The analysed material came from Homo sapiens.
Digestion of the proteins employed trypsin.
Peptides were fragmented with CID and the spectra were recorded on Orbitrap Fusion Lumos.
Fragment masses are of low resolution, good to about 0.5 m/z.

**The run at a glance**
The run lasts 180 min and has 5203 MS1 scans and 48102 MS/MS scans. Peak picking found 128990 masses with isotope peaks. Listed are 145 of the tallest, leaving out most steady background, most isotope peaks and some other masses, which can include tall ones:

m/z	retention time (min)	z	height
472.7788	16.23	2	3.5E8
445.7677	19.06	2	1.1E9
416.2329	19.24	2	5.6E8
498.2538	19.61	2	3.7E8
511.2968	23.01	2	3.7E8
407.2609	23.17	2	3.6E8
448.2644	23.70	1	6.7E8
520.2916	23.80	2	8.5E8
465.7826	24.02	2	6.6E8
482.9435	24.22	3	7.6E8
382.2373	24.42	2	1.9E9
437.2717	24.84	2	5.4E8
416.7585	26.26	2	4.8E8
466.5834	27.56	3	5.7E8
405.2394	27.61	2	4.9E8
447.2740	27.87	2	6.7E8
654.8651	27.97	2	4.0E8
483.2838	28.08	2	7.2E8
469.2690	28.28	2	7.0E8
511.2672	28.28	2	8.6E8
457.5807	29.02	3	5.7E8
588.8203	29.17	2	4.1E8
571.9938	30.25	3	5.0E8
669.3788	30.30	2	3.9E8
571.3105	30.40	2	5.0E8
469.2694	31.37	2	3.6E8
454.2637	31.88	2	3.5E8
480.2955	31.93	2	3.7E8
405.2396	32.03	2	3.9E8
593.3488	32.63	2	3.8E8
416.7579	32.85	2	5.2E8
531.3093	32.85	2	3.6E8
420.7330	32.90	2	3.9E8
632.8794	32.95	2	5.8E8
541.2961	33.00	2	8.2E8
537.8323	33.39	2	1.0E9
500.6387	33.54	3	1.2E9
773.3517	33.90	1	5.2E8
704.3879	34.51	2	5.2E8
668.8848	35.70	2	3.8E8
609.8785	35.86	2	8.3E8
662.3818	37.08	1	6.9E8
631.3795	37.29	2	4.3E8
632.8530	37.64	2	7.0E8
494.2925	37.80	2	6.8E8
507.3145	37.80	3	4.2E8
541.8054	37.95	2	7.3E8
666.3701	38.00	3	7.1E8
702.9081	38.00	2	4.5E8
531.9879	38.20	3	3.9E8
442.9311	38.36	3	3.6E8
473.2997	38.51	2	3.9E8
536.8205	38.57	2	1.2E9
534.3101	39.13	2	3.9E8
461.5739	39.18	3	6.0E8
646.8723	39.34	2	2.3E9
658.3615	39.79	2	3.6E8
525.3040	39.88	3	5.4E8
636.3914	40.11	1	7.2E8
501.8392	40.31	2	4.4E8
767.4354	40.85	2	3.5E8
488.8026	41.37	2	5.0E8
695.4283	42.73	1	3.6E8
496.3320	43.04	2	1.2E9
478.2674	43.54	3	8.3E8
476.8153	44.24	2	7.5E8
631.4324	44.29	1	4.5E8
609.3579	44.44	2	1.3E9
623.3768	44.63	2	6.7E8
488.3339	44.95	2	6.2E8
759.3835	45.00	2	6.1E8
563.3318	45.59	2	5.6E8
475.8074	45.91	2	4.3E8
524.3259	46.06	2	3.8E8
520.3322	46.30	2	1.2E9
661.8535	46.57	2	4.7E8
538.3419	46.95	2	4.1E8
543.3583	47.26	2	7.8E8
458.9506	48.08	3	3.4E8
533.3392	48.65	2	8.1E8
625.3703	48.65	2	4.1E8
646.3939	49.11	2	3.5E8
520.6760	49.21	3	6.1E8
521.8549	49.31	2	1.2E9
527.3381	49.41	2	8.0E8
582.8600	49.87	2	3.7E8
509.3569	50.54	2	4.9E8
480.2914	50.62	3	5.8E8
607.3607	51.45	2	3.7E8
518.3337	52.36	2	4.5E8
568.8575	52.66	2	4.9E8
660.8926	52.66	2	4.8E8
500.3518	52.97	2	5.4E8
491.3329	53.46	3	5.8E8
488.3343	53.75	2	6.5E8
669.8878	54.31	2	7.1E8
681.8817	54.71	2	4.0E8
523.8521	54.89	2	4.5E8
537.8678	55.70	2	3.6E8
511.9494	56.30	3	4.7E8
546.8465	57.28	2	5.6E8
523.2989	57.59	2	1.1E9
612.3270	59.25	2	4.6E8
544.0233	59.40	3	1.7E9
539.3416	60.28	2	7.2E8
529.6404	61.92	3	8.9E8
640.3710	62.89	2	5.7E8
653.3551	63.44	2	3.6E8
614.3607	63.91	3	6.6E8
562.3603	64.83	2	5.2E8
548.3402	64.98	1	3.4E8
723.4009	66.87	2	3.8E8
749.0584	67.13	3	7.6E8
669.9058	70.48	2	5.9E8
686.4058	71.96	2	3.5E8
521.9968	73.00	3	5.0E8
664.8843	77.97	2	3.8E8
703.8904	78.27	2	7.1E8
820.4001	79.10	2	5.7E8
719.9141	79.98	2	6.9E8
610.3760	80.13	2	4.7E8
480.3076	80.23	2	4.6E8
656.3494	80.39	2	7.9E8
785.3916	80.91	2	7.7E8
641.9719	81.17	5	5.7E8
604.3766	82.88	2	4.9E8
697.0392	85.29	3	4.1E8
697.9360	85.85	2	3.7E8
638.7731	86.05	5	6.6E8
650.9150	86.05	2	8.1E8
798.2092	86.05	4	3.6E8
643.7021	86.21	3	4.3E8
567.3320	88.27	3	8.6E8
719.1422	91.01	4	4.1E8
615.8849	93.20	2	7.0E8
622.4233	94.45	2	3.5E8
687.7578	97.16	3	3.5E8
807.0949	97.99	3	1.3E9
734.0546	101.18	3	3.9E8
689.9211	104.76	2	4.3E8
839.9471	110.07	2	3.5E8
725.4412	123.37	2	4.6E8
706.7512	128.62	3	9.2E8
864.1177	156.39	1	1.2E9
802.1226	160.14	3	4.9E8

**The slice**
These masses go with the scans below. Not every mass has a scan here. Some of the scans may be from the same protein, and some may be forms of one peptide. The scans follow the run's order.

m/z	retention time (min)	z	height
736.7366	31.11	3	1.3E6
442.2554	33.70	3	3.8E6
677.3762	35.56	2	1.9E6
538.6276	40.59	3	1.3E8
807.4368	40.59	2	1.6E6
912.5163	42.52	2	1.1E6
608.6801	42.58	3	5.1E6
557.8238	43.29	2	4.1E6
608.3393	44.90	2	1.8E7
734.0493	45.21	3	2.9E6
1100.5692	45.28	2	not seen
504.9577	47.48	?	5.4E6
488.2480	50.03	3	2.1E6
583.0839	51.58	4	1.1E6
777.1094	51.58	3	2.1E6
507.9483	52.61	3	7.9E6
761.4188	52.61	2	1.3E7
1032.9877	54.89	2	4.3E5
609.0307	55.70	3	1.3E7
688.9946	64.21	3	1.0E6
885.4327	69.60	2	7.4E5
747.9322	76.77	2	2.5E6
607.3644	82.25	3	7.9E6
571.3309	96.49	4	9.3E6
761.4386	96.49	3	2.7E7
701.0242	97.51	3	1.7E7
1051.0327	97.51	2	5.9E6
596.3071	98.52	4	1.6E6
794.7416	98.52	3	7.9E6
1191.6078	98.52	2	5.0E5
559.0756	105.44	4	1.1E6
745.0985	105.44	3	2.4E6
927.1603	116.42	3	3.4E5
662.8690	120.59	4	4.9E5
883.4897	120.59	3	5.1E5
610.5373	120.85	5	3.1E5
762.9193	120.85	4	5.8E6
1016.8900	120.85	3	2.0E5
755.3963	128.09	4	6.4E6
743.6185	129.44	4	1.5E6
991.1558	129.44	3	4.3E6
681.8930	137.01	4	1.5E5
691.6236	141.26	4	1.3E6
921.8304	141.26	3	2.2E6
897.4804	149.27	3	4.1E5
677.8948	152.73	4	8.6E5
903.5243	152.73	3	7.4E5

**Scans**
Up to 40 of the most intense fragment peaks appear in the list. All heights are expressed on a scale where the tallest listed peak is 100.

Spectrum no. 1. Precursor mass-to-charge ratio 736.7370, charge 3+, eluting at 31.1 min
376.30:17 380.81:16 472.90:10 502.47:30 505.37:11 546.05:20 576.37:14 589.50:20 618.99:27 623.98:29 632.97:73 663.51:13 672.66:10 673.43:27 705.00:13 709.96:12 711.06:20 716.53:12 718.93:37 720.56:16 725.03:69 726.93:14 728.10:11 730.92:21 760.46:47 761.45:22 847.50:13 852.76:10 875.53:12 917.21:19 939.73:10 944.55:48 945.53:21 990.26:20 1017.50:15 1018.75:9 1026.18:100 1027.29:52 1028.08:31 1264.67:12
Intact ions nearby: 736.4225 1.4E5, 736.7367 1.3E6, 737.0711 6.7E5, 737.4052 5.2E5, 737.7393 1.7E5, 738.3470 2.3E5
Best candidate: [TMT6plex]-TEK[TMT6plex]GESSSPSPSAEK[TMT6plex]
Estimated probability: 99%
Protein: Protein ITPRID2 (ITPRID2, P28290)
Fragment ions:
y1 376.30
y2 505.37
y3 576.37
y4 663.51
y5 760.46
y5^2 380.81
y6 847.50
y7 944.55
y7^2 472.90
y14^2 939.73
b5^2 502.47
b6^2 546.05
b7^2 589.50
b8 1264.67
b8^2 632.97
b10^2 725.03
b13^2 852.76
b14^2 917.21
b8-18^2 623.98
b9-18^2 672.66
p-18^3 730.92
y5 iso1 761.45
y7 iso1 945.53

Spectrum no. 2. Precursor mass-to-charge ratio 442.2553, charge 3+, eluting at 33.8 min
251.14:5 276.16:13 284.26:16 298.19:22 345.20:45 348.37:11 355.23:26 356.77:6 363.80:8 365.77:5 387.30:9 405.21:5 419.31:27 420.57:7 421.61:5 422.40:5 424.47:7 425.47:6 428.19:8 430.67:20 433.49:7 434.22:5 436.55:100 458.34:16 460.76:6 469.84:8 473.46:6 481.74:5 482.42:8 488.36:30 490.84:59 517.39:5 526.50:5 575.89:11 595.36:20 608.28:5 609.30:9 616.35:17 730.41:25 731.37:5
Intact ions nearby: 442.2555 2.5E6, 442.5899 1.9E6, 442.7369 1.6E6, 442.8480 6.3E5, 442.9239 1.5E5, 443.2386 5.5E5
Best candidate: [TMT6plex]-DLHNQTLVR
Estimated probability: 99%
Protein: Transducin-like enhancer protein 1 (TLE1, Q04724) (or a close relative)
Fragment ions:
y3 387.30
y4 488.36
y5 616.35
y6 730.41
y6^2 365.77
y7^2 434.22
y8^2 490.84
b1 345.20
b2 458.34
b3 595.36
b3^2 298.19
b4^2 355.23
b5^2 419.31
b6^2 469.84
b7^2 526.50
b8^2 575.89
b6-18^2 460.76
p-18^3 436.55
y6 iso1 731.37

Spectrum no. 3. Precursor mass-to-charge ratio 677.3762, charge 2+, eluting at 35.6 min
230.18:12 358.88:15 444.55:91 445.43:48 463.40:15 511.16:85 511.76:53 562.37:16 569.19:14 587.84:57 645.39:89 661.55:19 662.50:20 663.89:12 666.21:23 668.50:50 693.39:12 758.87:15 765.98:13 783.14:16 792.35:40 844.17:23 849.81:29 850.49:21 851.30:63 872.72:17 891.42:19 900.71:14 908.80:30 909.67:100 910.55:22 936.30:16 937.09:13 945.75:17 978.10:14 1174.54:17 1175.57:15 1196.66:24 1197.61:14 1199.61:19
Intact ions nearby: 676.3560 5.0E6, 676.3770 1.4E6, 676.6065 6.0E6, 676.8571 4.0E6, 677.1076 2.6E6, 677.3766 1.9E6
Best candidate: [TMT6plex]-SSC[Carbamidomethyl]EVVSK[TMT6plex]
Estimated probability: 98%
Protein: E3 ubiquitin-protein ligase HACE1 (HACE1, Q8IYU2)
Fragment ions:
y2 463.40
y3 562.37
y4 661.55
b4 693.39
b5 792.35
b6 891.42
p-18^2 668.50

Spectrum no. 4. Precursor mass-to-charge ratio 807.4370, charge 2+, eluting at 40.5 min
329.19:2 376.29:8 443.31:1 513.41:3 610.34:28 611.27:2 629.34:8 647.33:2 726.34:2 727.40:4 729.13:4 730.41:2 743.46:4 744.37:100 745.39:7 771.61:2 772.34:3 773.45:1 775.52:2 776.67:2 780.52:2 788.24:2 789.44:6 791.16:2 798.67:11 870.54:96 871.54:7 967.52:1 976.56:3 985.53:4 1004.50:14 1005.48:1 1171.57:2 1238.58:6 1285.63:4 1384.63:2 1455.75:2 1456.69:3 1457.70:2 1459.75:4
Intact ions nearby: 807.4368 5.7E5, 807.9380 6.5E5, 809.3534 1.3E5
Best candidate: [TMT6plex]-VNGEDPYPHK[TMT6plex]
Estimated probability: 99%
Protein: Lysine--tRNA ligase (KARS1, Q15046)
Fragment ions:
y1 376.29
y2 513.41
y3 610.34
y4 773.45
y5 870.54
y6 985.53
y9 1285.63
b1 329.19
b2 443.31
b4 629.34
b5 744.37
b7 1004.50
b9 1238.58
y6-18 967.52
b5-18 726.34
b5-17 727.40
a7 976.56
p-18^2 798.67
b5 iso1 745.39
y5 iso1 871.54
b7 iso1 1005.48

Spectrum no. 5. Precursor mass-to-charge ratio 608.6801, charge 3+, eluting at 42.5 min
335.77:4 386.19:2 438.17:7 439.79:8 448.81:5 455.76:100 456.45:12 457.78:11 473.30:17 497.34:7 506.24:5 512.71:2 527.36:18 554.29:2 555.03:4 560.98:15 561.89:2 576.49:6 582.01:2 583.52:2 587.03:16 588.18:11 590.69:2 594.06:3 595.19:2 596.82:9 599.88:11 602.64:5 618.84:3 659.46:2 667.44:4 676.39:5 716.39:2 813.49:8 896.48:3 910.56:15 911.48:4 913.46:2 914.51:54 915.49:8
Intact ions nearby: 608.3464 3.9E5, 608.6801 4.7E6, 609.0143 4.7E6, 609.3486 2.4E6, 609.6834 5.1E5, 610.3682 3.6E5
Best candidate: [Acetyl]-TTPNK[TMT6plex]TPPGADPK[TMT6plex]
Estimated probability: 99%
Protein: Anaphase-promoting complex subunit 10 (ANAPC10, Q9UM13)
Fragment ions:
y2 473.30
y5 716.39
y7 910.56
y7^2 455.76
y11^3 527.36
y12^3 560.98
b6 914.51
b6^2 457.78
b9^2 583.52
b10^2 618.84
b4-18 438.17
b6-18 896.48
b6-18^2 448.81
b11-18^2 667.44
y6 or b5 813.49
y7 iso1 911.48
b6 iso1 915.49

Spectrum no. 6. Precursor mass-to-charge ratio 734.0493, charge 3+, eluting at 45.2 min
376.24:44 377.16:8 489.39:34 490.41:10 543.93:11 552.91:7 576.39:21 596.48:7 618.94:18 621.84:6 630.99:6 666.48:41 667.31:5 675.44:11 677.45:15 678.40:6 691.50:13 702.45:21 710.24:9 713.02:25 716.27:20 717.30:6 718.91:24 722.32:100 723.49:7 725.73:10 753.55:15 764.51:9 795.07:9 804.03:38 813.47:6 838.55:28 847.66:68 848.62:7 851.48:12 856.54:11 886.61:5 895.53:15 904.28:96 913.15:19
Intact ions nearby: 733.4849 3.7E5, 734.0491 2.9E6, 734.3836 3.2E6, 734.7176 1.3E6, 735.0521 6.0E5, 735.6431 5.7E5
Best candidate: [TMT6plex]-DASSSPASTASSASSTSLK[TMT6plex]
Estimated probability: 90%
Protein: Transducin-like enhancer protein 1 (TLE1, Q04724)
Fragment ions:
y1 376.24
y2 489.39
y3 576.39
y4 677.45
y5 764.51
y6 851.48
b10^2 552.91
b11^2 596.48
b13^2 675.44
b14^2 718.91
b17^2 856.54
b18^2 913.15
b10-18^2 543.93
b12-18^2 630.99
b13-18^2 666.48
b16-18^2 804.03
b17-18^2 847.66
b15-18^2 or y14-18^2 753.55
y1 iso1 377.16
y2 iso1 490.41

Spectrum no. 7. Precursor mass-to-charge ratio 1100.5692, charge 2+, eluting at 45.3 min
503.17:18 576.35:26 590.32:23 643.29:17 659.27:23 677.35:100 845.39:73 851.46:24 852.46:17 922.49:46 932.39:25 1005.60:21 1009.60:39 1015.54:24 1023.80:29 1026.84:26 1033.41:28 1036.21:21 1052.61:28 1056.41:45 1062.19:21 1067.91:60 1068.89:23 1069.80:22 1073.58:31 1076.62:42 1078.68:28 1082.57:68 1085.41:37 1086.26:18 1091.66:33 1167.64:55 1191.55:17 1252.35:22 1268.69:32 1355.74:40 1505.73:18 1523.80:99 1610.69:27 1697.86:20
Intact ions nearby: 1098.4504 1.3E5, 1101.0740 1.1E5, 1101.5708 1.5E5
Best candidate: [TMT6plex]-DASSSPASTASSASSTSLK[TMT6plex]
Estimated probability: 99%
Protein: Transducin-like enhancer protein 1 (TLE1, Q04724)
Fragment ions:
y3 576.35
y6 851.46
y7 922.49
y8 1009.60
y10 1167.64
y11 1268.69
y12 1355.74
y14 1523.80
y15 1610.69
y16 1697.86
b3 503.17
b4 590.32
b7 845.39
b8 932.39
b9 1033.41
b11 1191.55
b5-18 659.27
b9-18 1015.54
b5 or y4 677.35
y14-18 or b15-18 1505.73
p-18^2 1091.66

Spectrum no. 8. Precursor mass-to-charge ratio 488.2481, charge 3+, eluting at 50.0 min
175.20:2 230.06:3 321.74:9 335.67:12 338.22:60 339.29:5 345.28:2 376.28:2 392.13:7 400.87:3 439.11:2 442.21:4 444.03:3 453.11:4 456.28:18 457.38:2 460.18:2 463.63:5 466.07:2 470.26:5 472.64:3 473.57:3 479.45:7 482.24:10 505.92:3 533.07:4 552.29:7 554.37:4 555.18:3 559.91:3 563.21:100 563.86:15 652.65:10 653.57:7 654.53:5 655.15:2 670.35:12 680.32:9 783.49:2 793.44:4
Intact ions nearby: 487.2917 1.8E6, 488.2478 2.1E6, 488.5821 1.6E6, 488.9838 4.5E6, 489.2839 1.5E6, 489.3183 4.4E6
Best candidate: [TMT6plex]-DMGHLQVDYR
Estimated probability: 99%
Protein: Cysteine-rich motor neuron 1 protein (CRIM1, Q9NZV1)
Fragment ions:
y1 175.20
y2 338.22
y4 552.29
y5 680.32
y6 793.44
y9^2 559.91
b1 345.28
b4 670.35
b4^2 335.67
b5 783.49
b5^2 392.13
b6^2 456.28
b7^2 505.92
b8^2 563.21
p-18^3 482.24

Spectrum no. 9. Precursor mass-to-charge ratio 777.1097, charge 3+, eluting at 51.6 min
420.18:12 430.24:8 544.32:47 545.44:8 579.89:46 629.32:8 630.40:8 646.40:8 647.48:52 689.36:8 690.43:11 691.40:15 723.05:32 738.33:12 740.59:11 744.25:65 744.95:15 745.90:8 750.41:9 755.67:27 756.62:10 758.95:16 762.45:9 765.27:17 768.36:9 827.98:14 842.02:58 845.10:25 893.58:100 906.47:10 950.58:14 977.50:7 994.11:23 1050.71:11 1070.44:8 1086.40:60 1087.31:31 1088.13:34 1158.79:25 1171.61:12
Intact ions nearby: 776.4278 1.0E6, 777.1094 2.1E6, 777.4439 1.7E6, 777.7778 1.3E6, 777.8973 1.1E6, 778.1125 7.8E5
Best candidate: [TMT6plex]-LSNPPATC[Carbamidomethyl]TPGK[TMT6plex]PSSK[TMT6plex]
Estimated probability: 99%
Protein: Transmembrane anterior posterior transformation protein 1 homolog (TAPT1, Q6NXT6)
Fragment ions:
y4 647.48
y7 1158.79
y7^2 579.89
y12^2 845.10
y13^2 893.58
y14^2 950.58
y15^2 994.11
b2 430.24
b3 544.32
b5 738.33
b8 1070.44
b9 1171.61
b12^2 842.02
b15^2 977.50
y4-18 629.32
b3 iso1 545.44

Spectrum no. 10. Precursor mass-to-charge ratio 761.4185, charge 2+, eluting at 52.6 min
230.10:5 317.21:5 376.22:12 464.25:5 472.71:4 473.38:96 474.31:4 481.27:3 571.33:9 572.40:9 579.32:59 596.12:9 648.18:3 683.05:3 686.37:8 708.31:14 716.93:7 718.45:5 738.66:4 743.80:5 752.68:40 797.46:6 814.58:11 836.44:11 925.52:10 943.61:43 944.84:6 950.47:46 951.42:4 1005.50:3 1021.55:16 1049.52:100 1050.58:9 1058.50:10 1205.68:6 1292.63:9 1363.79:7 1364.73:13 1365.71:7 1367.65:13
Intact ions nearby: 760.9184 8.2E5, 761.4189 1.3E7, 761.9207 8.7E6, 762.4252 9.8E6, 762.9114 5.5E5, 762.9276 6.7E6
Best candidate: [TMT6plex]-SFDEQNVPK[TMT6plex]
Estimated probability: 99%
Protein: Supervillin (SVIL, O95425)
Fragment ions:
y1 376.22
y2 473.38
y3 572.40
y4 686.37
y5 814.58
y6 943.61
y7 1058.50
y8 1205.68
b1 317.21
b2 464.25
b3 579.32
b4 708.31
b5 836.44
b6 950.47
b7 1049.52
y5-17 797.46
y6-18 925.52
a7 1021.55
p-18^2 752.68
y2 iso1 474.31
b6 iso1 951.42
b7 iso1 1050.58

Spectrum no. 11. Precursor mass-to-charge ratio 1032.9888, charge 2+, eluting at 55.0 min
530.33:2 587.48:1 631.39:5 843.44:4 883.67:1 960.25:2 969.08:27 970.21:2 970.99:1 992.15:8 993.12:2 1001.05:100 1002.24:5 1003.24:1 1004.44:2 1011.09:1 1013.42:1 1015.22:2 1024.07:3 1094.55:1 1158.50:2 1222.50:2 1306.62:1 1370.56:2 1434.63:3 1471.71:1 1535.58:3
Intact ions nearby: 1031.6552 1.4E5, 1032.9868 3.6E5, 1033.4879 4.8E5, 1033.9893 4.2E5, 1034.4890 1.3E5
Best candidate: [TMT6plex]-NSVTPDMM[Oxidation]EEM[Oxidation]YK[TMT6plex]
Estimated probability: 40%
Lower-ranked matches: [TMT6plex]-NSVTPDM[Oxidation]MEEM[Oxidation]YK[TMT6plex] (confidence 30%); [TMT6plex]-NSVTPDM[Oxidation]M[Oxidation]EEMYK[TMT6plex] (confidence 20%)
The fragments leave the site open.
Protein: Large ribosomal subunit protein uL18 (RPL5, P46777)
Fragment ions for the first candidate:
y7 1222.50
y9 1434.63
y10 1535.58
b3 530.33
b4 631.39
b6 843.44
p-18^2 1024.07

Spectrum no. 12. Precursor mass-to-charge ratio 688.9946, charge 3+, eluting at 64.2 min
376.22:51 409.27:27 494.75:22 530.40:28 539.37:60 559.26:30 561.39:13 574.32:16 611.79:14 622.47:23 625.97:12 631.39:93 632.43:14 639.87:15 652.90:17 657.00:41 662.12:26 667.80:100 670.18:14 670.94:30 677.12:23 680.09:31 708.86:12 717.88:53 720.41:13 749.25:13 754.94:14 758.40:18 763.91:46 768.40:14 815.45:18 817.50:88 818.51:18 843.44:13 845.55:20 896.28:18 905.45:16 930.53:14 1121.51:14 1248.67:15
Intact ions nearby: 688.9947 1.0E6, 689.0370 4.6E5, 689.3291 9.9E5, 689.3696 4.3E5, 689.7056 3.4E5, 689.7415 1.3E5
Best candidate: [TMT6plex]-NSVTPDMM[Oxidation]EEM[Oxidation]YK[TMT6plex]
Estimated probability: 60%
Lower-ranked matches: [TMT6plex]-NSVTPDM[Oxidation]MEEM[Oxidation]YK[TMT6plex] (confidence 35%)
The fragments leave the site open.
Protein: Large ribosomal subunit protein uL18 (RPL5, P46777)
Fragment ions for the first candidate:
y1 376.22
y2 539.37
y4 815.45
y7^2 611.79
y9^2 717.88
y10^2 768.40
b3 530.40
b4 631.39
b6 843.44
b8 1121.51
b8^2 561.39
b9^2 625.97
b11^2 763.91
b12^2 845.55
y9-18^2 708.86
b11-18^2 754.94
b4 iso1 632.43

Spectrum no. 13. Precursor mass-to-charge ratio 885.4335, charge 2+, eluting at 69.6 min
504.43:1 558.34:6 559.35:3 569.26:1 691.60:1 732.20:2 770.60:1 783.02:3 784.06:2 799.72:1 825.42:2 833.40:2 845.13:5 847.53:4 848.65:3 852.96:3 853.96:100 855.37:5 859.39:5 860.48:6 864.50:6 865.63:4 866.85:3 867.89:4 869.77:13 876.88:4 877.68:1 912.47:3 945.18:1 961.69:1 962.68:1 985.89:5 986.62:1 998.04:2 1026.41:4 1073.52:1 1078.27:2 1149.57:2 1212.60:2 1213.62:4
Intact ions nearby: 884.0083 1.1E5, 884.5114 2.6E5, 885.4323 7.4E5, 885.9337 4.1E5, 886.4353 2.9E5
Best candidate: [TMT6plex]-NVDWDMM[Oxidation]EQK[TMT6plex]
Estimated probability: 55%
Lower-ranked matches: [TMT6plex]-NVDWDM[Oxidation]MEQK[TMT6plex] (confidence 35%)
The fragments leave the site open.
Protein: Protein kinase C iota type (PRKCI, P41743)
Fragment ions for the first candidate:
y6 1026.41
b3 558.34
b5 859.39
b3 iso1 559.35

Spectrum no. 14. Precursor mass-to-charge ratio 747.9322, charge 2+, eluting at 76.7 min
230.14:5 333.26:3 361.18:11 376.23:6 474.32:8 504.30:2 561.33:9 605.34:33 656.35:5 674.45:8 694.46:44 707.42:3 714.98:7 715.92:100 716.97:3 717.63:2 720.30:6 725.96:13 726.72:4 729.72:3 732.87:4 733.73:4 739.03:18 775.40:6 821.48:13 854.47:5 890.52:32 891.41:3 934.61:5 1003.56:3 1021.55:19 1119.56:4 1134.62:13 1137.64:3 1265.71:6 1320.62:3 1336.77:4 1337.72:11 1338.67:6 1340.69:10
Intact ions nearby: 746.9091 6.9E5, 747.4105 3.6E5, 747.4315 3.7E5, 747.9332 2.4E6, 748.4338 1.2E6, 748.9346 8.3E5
Best candidate: [TMT6plex]-MISLTDTQK[TMT6plex]
Estimated probability: 99%
Protein: Vesicle transport protein GOT1B (GOLT1B, Q9Y3E0)
Fragment ions:
y1 376.23
y2 504.30
y3 605.34
y4 720.30
y5 821.48
y6 934.61
y7 1021.55
y8 1134.62
b1 361.18
b2 474.32
b3 561.33
b4 674.45
b5 775.40
b6 890.52
b8 1119.56
y7-18 1003.56
b4-18 656.35
a1 333.26
p-18^2 739.03
b6 iso1 891.41

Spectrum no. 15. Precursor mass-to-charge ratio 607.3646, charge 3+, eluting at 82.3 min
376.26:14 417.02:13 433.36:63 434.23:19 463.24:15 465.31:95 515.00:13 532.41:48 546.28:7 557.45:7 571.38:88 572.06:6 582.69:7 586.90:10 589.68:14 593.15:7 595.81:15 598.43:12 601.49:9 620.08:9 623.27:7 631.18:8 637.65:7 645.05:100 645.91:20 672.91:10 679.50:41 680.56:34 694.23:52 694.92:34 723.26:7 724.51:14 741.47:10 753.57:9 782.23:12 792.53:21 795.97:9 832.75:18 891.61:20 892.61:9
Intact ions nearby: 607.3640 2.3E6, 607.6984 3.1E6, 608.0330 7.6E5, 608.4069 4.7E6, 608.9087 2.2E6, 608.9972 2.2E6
Best candidate: [TMT6plex]-RNSLGGDVLFVGK[TMT6plex]
Estimated probability: 99%
Protein: 5'-3' exoribonuclease 2 (XRN2, Q9H0D6)
Fragment ions:
y1 376.26
y2 433.36
y3 532.41
y4 679.50
y5 792.53
y6 891.61
b7^2 465.31
b8^2 515.00
b9^2 571.38
b10^2 645.05
b11^2 694.23
b12^2 723.26
p-18^3 601.49
y2 iso1 434.23
y6 iso1 892.61

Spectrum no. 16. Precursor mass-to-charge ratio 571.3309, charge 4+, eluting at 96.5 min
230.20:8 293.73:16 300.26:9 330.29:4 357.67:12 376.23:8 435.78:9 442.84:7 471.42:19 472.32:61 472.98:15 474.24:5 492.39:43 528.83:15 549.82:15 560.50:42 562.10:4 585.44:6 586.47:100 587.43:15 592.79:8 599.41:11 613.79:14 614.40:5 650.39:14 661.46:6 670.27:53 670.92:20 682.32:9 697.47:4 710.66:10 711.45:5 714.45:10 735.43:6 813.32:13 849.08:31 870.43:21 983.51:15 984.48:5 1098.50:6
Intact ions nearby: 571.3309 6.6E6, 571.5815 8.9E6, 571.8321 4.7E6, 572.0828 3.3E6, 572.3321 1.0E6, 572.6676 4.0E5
Best candidate: [TMT6plex]-SDSYMGLDQIK[TMT6plex]PLK[TMT6plex]
Estimated probability: 99%
Protein: Translocation protein SEC63 homolog (SEC63, Q9UGP8)
Fragment ions:
y1 376.23
y3 586.47
y3^2 293.73
y9^2 735.43
b4 682.32
b5 813.32
b6 870.43
b6^2 435.78
b7 983.51
b7^2 492.39
b8 1098.50
b8^2 549.82
b9^2 613.79
b10^2 670.27
b11^2 849.08
y2-18 471.42
b10-18^2 661.46
y7^2 or y13-18^3 650.39
y3 iso1 587.43
b7 iso1 984.48

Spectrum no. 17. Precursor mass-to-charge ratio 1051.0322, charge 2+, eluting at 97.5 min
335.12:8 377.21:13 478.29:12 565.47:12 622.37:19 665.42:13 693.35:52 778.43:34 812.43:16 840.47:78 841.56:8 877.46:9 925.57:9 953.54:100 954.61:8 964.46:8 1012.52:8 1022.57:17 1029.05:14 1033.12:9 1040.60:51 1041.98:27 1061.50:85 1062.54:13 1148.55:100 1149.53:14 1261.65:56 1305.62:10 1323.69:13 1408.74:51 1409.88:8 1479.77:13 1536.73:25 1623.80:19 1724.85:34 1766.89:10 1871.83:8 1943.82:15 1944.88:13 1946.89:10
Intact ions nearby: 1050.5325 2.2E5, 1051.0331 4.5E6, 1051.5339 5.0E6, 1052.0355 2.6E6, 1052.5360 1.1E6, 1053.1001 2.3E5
Best candidate: [TMT6plex]-FTSGAFLSPSVSVQEC[Carbamidomethyl]R
Estimated probability: 99%
Protein: Nuclear pore complex protein Nup98-Nup96 (NUP98, P52948)
Fragment ions:
y2 335.12
y6 778.43
y7 877.46
y8 964.46
y9 1061.50
y10 1148.55
y11 1261.65
y12 1408.74
y13 1479.77
y14 1536.73
y15 1623.80
y16 1724.85
b1 377.21
b2 478.29
b3 565.47
b4 622.37
b5 693.35
b6 840.47
b7 953.54
b8 1040.60
b11 1323.69
b15 1766.89
b8-18 1022.57
b11-18 1305.62
a5 665.42
a7 925.57
a8 1012.52
a6 or y15^2 812.43
p-18^2 1041.98
b6 iso1 841.56
b7 iso1 954.61
y9 iso1 1062.54
y10 iso1 1149.53
y12 iso1 1409.88

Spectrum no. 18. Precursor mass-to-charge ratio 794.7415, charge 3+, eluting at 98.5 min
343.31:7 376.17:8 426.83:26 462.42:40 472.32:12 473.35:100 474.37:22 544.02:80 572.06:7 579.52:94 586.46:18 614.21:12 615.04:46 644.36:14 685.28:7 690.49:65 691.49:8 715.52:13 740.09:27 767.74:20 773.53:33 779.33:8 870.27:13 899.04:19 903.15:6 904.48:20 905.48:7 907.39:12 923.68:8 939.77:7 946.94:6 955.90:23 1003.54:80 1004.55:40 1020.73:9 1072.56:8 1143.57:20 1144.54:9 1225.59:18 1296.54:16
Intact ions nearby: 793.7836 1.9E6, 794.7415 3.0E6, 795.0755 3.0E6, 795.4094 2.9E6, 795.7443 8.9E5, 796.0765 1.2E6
Best candidate: [TMT6plex]-IEGDM[Oxidation]IVC[Trioxidation]AAYAHELPK[TMT6plex]
Estimated probability: 90%
Protein: Large ribosomal subunit protein uL18 (RPL5, P46777)
Fragment ions:
y1 376.17
y2 473.35
y3 586.46
y4 715.52
y5^2 426.83
y6 923.68
y6^2 462.42
y7^2 544.02
y8^2 579.52
y9^2 615.04
y10^2 690.49
y11^2 740.09
y13^2 870.27
y16^2 1020.73
b1 343.31
b2 472.32
b4 644.36
b6 904.48
b7 1003.54
b9 1225.59
b10 1296.54
b14^2 899.04
y15^2 or b15^2 955.90
y2 iso1 474.37
b7 iso1 1004.55

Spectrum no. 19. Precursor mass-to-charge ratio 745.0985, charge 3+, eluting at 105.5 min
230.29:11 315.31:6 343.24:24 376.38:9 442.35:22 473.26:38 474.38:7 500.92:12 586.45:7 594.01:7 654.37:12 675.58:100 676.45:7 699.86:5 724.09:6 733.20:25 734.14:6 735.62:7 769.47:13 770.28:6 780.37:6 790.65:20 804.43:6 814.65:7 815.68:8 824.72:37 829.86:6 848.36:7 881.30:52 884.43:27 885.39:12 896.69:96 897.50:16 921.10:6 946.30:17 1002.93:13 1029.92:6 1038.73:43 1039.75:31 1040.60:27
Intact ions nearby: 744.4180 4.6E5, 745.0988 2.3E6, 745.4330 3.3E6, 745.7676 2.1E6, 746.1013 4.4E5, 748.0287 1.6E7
Best candidate: [TMT6plex]-LVPDDDYWGK[TMT6plex]IPK[TMT6plex]
Estimated probability: 99%
Protein: Supervillin (SVIL, O95425)
Fragment ions:
y1 376.38
y2 473.26
y3 586.45
y5^2 500.92
y6^2 594.01
y7^2 675.58
y8^2 733.20
y9^2 790.65
y11^2 896.69
y12^2 946.30
b1 343.24
b2 442.35
b4 654.37
b5 769.47
b6 884.43
b10^2 824.72
b11^2 881.30
y8-18^2 724.09
b10-18^2 815.68
a1 315.31
y2 iso1 474.38
b5 iso1 770.28
b6 iso1 885.39

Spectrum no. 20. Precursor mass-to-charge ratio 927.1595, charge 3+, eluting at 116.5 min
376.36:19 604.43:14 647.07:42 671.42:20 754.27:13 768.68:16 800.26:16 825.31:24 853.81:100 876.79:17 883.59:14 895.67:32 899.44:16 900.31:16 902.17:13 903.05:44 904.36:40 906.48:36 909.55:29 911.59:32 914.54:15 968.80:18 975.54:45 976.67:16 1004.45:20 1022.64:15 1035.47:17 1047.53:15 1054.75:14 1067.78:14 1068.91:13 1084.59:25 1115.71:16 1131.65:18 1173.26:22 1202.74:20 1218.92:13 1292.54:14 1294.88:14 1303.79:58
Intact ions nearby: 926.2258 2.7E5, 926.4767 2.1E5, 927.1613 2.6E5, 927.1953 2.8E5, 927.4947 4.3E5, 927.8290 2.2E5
Best candidate: [TMT6plex]-AVAGASAM[Oxidation]FAGLQDLGVANGEDLK[TMT6plex]
Estimated probability: 90%
Protein: Isoform 2 of Negative elongation factor B (NELFB, Q8WX92-2)
Fragment ions:
y1 376.36
y3 604.43
y7 975.54
y9 1131.65
y18^2 1047.53
b12 1292.54
b12^2 647.07
b14^2 768.68
b15^2 825.31
b16^2 853.81
b17^2 903.05
b23^2 1202.74
y6 or b8 904.36
y7 iso1 976.67

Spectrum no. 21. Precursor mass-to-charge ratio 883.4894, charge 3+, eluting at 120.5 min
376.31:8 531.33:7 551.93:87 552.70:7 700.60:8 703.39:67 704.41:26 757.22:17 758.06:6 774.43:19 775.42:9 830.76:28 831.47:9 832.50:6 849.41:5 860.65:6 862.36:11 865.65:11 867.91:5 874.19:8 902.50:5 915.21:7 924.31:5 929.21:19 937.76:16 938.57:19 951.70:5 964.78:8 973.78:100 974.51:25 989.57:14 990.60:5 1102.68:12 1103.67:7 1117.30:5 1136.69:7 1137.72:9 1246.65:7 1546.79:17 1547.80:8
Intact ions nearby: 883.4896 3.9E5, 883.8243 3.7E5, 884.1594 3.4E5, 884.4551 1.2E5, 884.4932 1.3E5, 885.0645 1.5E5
Best candidate: [TMT6plex]-WDK[TMT6plex]VDPAELFSQAPTEK[TMT6plex]
Estimated probability: 99%
Protein: DNA topoisomerase 3-beta-1 (TOP3B, O95985)
Fragment ions:
y1 376.31
y4 703.39
y5 774.43
y6 902.50
y7 989.57
y8 1136.69
y12 1546.79
y13^2 831.47
y16^2 1117.30
b2 531.33
b5 1102.68
b5^2 551.93
b8^2 700.60
b9^2 757.22
b10^2 830.76
b11^2 874.19
b12^2 937.76
b13^2 973.78
b12-18^2 929.21
a3 860.65
y4 iso1 704.41
y5 iso1 775.42
y7 iso1 990.60
b5 iso1 1103.67
y12 iso1 1547.80

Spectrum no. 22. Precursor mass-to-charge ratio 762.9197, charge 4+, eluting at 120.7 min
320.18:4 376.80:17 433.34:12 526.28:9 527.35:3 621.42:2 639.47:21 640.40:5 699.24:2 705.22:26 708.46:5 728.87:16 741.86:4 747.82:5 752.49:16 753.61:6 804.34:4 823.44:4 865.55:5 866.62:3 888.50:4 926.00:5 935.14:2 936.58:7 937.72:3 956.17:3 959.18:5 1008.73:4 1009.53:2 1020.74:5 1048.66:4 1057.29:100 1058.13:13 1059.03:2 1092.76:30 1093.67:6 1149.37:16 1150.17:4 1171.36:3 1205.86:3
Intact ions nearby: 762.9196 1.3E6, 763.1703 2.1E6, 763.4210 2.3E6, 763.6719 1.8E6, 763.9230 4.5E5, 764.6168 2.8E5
Best candidate: [TMT6plex]-APQLLIAPFK[TMT6plex]EEDEWDSPHIVR
Estimated probability: 99%
Protein: Prolyl 4-hydroxylase subunit alpha-2 (P4HA2, O15460)
Fragment ions:
y6 708.46
y7 823.44
y8 1009.53
y13^2 935.14
y14^2 1008.73
y15^2 1057.29
y15^3 705.22
y16^2 1092.76
y16^3 728.87
y17^2 1149.37
b3 526.28
b4 639.47
b5 752.49
b5^2 376.80
b6 865.55
b6^2 433.34
b7 936.58
b13^2 956.17
b14^2 1020.74
b16^2 1171.36
b3 iso1 527.35
b4 iso1 640.40
b5 iso1 753.61
b6 iso1 866.62
b7 iso1 937.72

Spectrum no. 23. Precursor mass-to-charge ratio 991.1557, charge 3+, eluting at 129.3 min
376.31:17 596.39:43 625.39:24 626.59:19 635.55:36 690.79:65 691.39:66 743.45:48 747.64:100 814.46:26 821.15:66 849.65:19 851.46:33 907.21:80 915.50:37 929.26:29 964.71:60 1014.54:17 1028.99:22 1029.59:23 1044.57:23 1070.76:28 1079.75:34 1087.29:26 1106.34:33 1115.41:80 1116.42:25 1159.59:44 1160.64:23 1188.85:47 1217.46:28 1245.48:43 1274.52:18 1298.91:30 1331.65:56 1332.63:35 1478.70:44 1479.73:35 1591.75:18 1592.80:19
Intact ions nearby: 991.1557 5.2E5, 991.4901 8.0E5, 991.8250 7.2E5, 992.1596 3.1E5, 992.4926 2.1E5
Best candidate: [TMT6plex]-TFFPEYTHQLFGDDETAFGYK[TMT6plex]
Estimated probability: 99%
Protein: Histone acetyltransferase type B catalytic subunit (HAT1, O14929)
Fragment ions:
y1 376.31
y3 596.39
y4 743.45
y5 814.46
y6 915.50
y7 1044.57
y8 1159.59
y9 1274.52
y10 1331.65
y11 1478.70
y12 1591.75
y14^2 929.26
b3 625.39
b5 851.46
b6 1014.54
b9^2 690.79
b10^2 747.64
b11^2 821.15
b12^2 849.65
b13^2 907.21
b14^2 964.71
b15^2 1028.99
b16^2 1079.75
b18^2 1188.85
b19^2 1217.46
b20^2 1298.91
b16-18^2 1070.76
y8 iso1 1160.64
y10 iso1 1332.63
y11 iso1 1479.73
y12 iso1 1592.80

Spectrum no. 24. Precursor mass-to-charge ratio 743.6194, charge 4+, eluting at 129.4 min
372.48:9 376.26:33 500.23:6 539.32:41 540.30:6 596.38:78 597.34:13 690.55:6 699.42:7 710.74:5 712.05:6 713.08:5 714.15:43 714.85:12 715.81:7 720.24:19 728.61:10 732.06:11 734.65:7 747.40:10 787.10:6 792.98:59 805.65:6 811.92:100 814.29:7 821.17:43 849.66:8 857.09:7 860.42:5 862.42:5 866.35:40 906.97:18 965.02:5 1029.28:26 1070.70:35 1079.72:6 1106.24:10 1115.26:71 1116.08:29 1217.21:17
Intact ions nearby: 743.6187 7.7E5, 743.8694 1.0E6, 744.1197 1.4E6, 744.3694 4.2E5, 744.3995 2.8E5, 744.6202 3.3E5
The same neutral mass as scan 23, at another charge and at about the same time. Recurring here: scan 23's b11^2, b12^2, b13^2, b15^2, b16^2, b19^2, y1 and y3.
Best candidate: [TMT6plex]-TFFPEYTHQLFGDDETAFGYK[TMT6plex]
Estimated probability: 99%
Protein: Histone acetyltransferase type B catalytic subunit (HAT1, O14929)
Fragment ions:
y1 376.26
y2 539.32
y3 596.38
y4^2 372.48
y13^2 860.42
b10^2 747.40
b11^2 821.17
b12^2 849.66
b13^2 906.97
b15^2 1029.28
b16^2 1079.72
b17^2 1115.26
b19^2 1217.21
b11-18^2 811.92
b16-18^2 1070.70
b17-18^2 1106.24
y2 iso1 540.30

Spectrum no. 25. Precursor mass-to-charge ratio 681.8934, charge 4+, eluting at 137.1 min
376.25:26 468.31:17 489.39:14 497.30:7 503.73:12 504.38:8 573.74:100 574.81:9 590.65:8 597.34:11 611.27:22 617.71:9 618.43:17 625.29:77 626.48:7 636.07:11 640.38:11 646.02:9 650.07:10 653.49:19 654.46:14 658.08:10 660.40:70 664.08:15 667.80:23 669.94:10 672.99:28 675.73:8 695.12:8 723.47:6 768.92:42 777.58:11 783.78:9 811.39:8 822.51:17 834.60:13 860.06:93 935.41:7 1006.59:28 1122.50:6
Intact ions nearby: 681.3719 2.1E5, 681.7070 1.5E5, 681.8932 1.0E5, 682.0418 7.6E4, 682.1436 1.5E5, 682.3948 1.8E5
Best candidate: [TMT6plex]-QIFFGLAPGWVVNM[Oxidation]ADK[TMT6plex]K[TMT6plex]
Estimated probability: 99%
Protein: Large ribosomal subunit protein uL15m (MRPL15, Q9P015)
Fragment ions:
y1 376.25
y7^2 640.38
y10^2 811.39
y11^2 860.06
y11^3 573.74
b3 618.43
b5 822.51
b6 935.41
b7 1006.59
b11^2 723.47

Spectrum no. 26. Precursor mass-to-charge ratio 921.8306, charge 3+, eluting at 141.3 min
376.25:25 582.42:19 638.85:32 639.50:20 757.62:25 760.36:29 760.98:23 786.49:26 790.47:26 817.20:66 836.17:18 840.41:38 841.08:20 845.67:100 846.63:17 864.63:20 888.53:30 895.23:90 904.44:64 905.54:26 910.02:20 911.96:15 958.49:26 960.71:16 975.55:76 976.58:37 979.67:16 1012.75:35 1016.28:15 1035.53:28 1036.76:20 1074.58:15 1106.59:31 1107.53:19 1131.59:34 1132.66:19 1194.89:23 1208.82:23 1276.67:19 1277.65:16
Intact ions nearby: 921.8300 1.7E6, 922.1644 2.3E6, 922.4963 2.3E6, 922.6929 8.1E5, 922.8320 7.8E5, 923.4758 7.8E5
Compared with scan 20, the neutral mass is about 15.99 Da lighter. The peaks in common include that scan's y1, y7 and y9. Shifted by that mass, divided by the ion's charge: scan 20's b12 to 1276.67, b12^2 to 638.85, b14^2 to 760.36, b15^2 to 817.20, b16^2 to 845.67.
Best candidate: [TMT6plex]-AVAGASAMFAGLQDLGVANGEDLK[TMT6plex]
Estimated probability: 90%
Protein: Isoform 2 of Negative elongation factor B (NELFB, Q8WX92-2)
Fragment ions:
y1 376.25
y5 790.47
y6 904.44
y7 975.55
y8 1074.58
y9 1131.59
b8 888.53
b9 1035.53
b10 1106.59
b12 1276.67
b12^2 638.85
b14^2 760.36
b15^2 817.20
b16^2 845.67
b17^2 895.23
b20^2 1016.28
b23^2 1194.89
y7-17 958.49
y6 iso1 905.54
y7 iso1 976.58
b10 iso1 1107.53
y9 iso1 1132.66
b12 iso1 1277.65

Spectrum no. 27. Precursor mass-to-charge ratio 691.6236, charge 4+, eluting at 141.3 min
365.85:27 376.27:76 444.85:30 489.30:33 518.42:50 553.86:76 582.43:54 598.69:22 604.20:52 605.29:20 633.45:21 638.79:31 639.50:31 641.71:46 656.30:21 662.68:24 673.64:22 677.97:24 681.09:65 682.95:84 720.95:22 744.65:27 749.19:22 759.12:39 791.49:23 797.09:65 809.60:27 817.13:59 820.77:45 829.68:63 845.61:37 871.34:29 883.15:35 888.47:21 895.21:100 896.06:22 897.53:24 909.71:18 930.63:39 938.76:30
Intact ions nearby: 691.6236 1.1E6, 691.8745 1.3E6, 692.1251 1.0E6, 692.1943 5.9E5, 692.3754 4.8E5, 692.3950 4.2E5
The same neutral mass as scan 26, at another charge and at about the same time. Shared peaks include that scan's b8, b12^2, b15^2, b16^2, b17^2 and y1.
Best candidate: [TMT6plex]-AVAGASAMFAGLQDLGVANGEDLK[TMT6plex]
Estimated probability: 90%
Protein: Isoform 2 of Negative elongation factor B (NELFB, Q8WX92-2)
Fragment ions:
y1 376.27
y2 489.30
y3 604.20
y12^2 744.65
y14^2 829.68
y16^2 938.76
b8 888.47
b12^2 638.79
b15^2 817.13
b16^2 845.61
b17^2 895.21
b18^2 930.63
y3 iso1 605.29

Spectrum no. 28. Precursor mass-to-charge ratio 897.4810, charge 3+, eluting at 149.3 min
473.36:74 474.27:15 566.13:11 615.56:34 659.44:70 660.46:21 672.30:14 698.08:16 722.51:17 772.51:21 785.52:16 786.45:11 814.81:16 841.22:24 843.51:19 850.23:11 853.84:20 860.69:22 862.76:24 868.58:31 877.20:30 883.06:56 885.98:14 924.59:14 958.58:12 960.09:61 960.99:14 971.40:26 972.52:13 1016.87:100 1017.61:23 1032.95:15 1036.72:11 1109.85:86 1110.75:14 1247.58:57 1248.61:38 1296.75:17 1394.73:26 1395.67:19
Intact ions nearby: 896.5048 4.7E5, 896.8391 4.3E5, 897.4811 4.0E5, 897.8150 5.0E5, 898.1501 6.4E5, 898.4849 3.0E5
Best candidate: [TMT6plex]-MSDVEAGGATVFPDLGAAIWPK[TMT6plex]
Estimated probability: 90%
Protein: Prolyl 4-hydroxylase subunit alpha-2 (P4HA2, O15460)
Fragment ions:
y2 473.36
y3 659.44
y4 772.51
y5 843.51
y10 1296.75
y11^2 722.51
b11 1247.58
b12 1394.73
b12^2 698.08
b15^2 860.69
b17^2 924.59
b18^2 960.09
b19^2 1016.87
b20^2 1109.85
b11-18^2 615.56
y2 iso1 474.27
y3 iso1 660.46
b11 iso1 1248.61
b12 iso1 1395.67

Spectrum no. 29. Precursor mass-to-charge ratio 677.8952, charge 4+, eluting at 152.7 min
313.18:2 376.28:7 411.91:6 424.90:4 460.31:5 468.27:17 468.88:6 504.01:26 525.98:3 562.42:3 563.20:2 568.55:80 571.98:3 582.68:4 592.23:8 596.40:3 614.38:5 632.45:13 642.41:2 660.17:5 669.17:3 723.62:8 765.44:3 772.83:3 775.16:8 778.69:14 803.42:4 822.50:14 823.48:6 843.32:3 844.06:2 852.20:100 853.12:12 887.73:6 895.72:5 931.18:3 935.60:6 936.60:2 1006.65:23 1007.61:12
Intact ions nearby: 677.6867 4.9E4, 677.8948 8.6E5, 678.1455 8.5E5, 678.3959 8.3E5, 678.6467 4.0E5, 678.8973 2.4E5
Compared with scan 25, this peptide measures about 15.99 Da lighter. Shared peaks include that scan's b5, b6, b7, b11^2 and y1. Moved by the same mass, divided by the ion's charge: scan 25's y7^2 to 632.45, y10^2 to 803.42, y11^2 to 852.20, y11^3 to 568.55.
Best candidate: [TMT6plex]-QIFFGLAPGWVVNMADK[TMT6plex]K[TMT6plex]
Estimated probability: 99%
Protein: Large ribosomal subunit protein uL15m (MRPL15, Q9P015)
Fragment ions:
y1 376.28
y3^2 424.90
y4^2 460.31
y5^2 525.98
y7^2 632.45
y9^2 775.16
y10^2 803.42
y11^2 852.20
y11^3 568.55
y12^2 887.73
y12^3 592.23
b4 765.44
b5 822.50
b6 935.60
b6^2 468.27
b7 1006.65
b7^2 504.01
b11^2 723.62
b14^2 895.72
b15^2 931.18
b5 iso1 823.48
b6 iso1 936.60
b7 iso1 1007.61

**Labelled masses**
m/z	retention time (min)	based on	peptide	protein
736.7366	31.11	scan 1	[TMT6plex]-TEK[TMT6plex]GESSSPSPSAEK[TMT6plex]	ITPRID2
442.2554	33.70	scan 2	[TMT6plex]-DLHNQTLVR	TLE1 (or a close relative)
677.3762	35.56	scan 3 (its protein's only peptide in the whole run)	[TMT6plex]-SSC[Carbamidomethyl]EVVSK[TMT6plex]	HACE1 (rests on one peptide)
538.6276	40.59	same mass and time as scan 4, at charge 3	[TMT6plex]-VNGEDPYPHK[TMT6plex]	KARS1
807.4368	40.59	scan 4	[TMT6plex]-VNGEDPYPHK[TMT6plex]	KARS1
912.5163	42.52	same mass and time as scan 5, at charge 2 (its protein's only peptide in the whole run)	[Acetyl]-TTPNK[TMT6plex]TPPGADPK[TMT6plex]	ANAPC10 (rests on one peptide)
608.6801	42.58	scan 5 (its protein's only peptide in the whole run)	[Acetyl]-TTPNK[TMT6plex]TPPGADPK[TMT6plex]	ANAPC10 (rests on one peptide)
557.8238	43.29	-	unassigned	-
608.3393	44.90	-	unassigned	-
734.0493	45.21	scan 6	[TMT6plex]-DASSSPASTASSASSTSLK[TMT6plex]	TLE1
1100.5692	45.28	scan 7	[TMT6plex]-DASSSPASTASSASSTSLK[TMT6plex]	TLE1
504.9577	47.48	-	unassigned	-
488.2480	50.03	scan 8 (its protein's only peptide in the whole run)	[TMT6plex]-DMGHLQVDYR	CRIM1 (rests on one peptide)
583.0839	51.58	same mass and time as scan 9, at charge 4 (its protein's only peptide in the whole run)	[TMT6plex]-LSNPPATC[Carbamidomethyl]TPGK[TMT6plex]PSSK[TMT6plex]	TAPT1 (rests on one peptide)
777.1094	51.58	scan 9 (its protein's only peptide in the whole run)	[TMT6plex]-LSNPPATC[Carbamidomethyl]TPGK[TMT6plex]PSSK[TMT6plex]	TAPT1 (rests on one peptide)
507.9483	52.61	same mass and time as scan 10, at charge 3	[TMT6plex]-SFDEQNVPK[TMT6plex]	SVIL
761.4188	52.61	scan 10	[TMT6plex]-SFDEQNVPK[TMT6plex]	SVIL
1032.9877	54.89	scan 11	[TMT6plex]-NSVTPDMM[Oxidation]EEM[Oxidation]YK[TMT6plex] (site uncertain)	RPL5
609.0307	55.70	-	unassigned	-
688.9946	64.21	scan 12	[TMT6plex]-NSVTPDMM[Oxidation]EEM[Oxidation]YK[TMT6plex] (site uncertain)	RPL5
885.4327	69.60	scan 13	[TMT6plex]-NVDWDMM[Oxidation]EQK[TMT6plex] (site uncertain)	PRKCI
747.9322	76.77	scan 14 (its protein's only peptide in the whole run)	[TMT6plex]-MISLTDTQK[TMT6plex]	GOLT1B (rests on one peptide)
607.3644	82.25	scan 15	[TMT6plex]-RNSLGGDVLFVGK[TMT6plex]	XRN2
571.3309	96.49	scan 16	[TMT6plex]-SDSYMGLDQIK[TMT6plex]PLK[TMT6plex]	SEC63
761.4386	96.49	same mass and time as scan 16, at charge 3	[TMT6plex]-SDSYMGLDQIK[TMT6plex]PLK[TMT6plex]	SEC63
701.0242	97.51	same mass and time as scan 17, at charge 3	[TMT6plex]-FTSGAFLSPSVSVQEC[Carbamidomethyl]R	NUP98
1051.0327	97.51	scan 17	[TMT6plex]-FTSGAFLSPSVSVQEC[Carbamidomethyl]R	NUP98
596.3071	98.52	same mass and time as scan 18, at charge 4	[TMT6plex]-IEGDM[Oxidation]IVC[Trioxidation]AAYAHELPK[TMT6plex]	RPL5
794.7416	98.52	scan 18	[TMT6plex]-IEGDM[Oxidation]IVC[Trioxidation]AAYAHELPK[TMT6plex]	RPL5
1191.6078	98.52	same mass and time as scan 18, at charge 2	[TMT6plex]-IEGDM[Oxidation]IVC[Trioxidation]AAYAHELPK[TMT6plex]	RPL5
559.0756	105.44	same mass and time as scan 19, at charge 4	[TMT6plex]-LVPDDDYWGK[TMT6plex]IPK[TMT6plex]	SVIL
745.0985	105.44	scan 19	[TMT6plex]-LVPDDDYWGK[TMT6plex]IPK[TMT6plex]	SVIL
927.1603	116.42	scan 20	[TMT6plex]-AVAGASAM[Oxidation]FAGLQDLGVANGEDLK[TMT6plex]	NELFB
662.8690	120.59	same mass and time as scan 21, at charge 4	[TMT6plex]-WDK[TMT6plex]VDPAELFSQAPTEK[TMT6plex]	TOP3B
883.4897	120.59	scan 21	[TMT6plex]-WDK[TMT6plex]VDPAELFSQAPTEK[TMT6plex]	TOP3B
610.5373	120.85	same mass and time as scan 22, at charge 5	[TMT6plex]-APQLLIAPFK[TMT6plex]EEDEWDSPHIVR	P4HA2
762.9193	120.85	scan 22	[TMT6plex]-APQLLIAPFK[TMT6plex]EEDEWDSPHIVR	P4HA2
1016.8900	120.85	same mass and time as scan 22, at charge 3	[TMT6plex]-APQLLIAPFK[TMT6plex]EEDEWDSPHIVR	P4HA2
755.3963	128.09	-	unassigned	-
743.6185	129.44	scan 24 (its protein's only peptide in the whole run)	[TMT6plex]-TFFPEYTHQLFGDDETAFGYK[TMT6plex]	HAT1 (rests on one peptide)
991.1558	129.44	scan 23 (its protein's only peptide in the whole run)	[TMT6plex]-TFFPEYTHQLFGDDETAFGYK[TMT6plex]	HAT1 (rests on one peptide)
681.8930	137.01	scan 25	[TMT6plex]-QIFFGLAPGWVVNM[Oxidation]ADK[TMT6plex]K[TMT6plex]	MRPL15
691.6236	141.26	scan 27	[TMT6plex]-AVAGASAMFAGLQDLGVANGEDLK[TMT6plex]	NELFB
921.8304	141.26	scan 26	[TMT6plex]-AVAGASAMFAGLQDLGVANGEDLK[TMT6plex]	NELFB
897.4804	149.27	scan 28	[TMT6plex]-MSDVEAGGATVFPDLGAAIWPK[TMT6plex]	P4HA2
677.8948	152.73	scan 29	[TMT6plex]-QIFFGLAPGWVVNMADK[TMT6plex]K[TMT6plex]	MRPL15
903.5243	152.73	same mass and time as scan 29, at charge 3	[TMT6plex]-QIFFGLAPGWVVNMADK[TMT6plex]K[TMT6plex]	MRPL15

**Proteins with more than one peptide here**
- Scans 2, 6 and 7: 2 peptides of Transducin-like enhancer protein 1 (TLE1, Q04724). These scans cover residues 282-300 and 602-610 of its 770 residues. 1 of the peptides could also come from a close relative.
- Scans 10 and 19: 2 peptides of Supervillin (SVIL, O95425). These scans cover residues 707-715 and 1573-1585 of its 2214 residues.
- Scans 11, 12 and 18: 2 peptides of Large ribosomal subunit protein uL18 (RPL5, P46777). These scans cover residues 69-85 and 229-241 of its 297 residues.
- Scans 22 and 28: 2 peptides of Prolyl 4-hydroxylase subunit alpha-2 (P4HA2, O15460). These scans cover residues 319-340 and 458-479 of its 535 residues.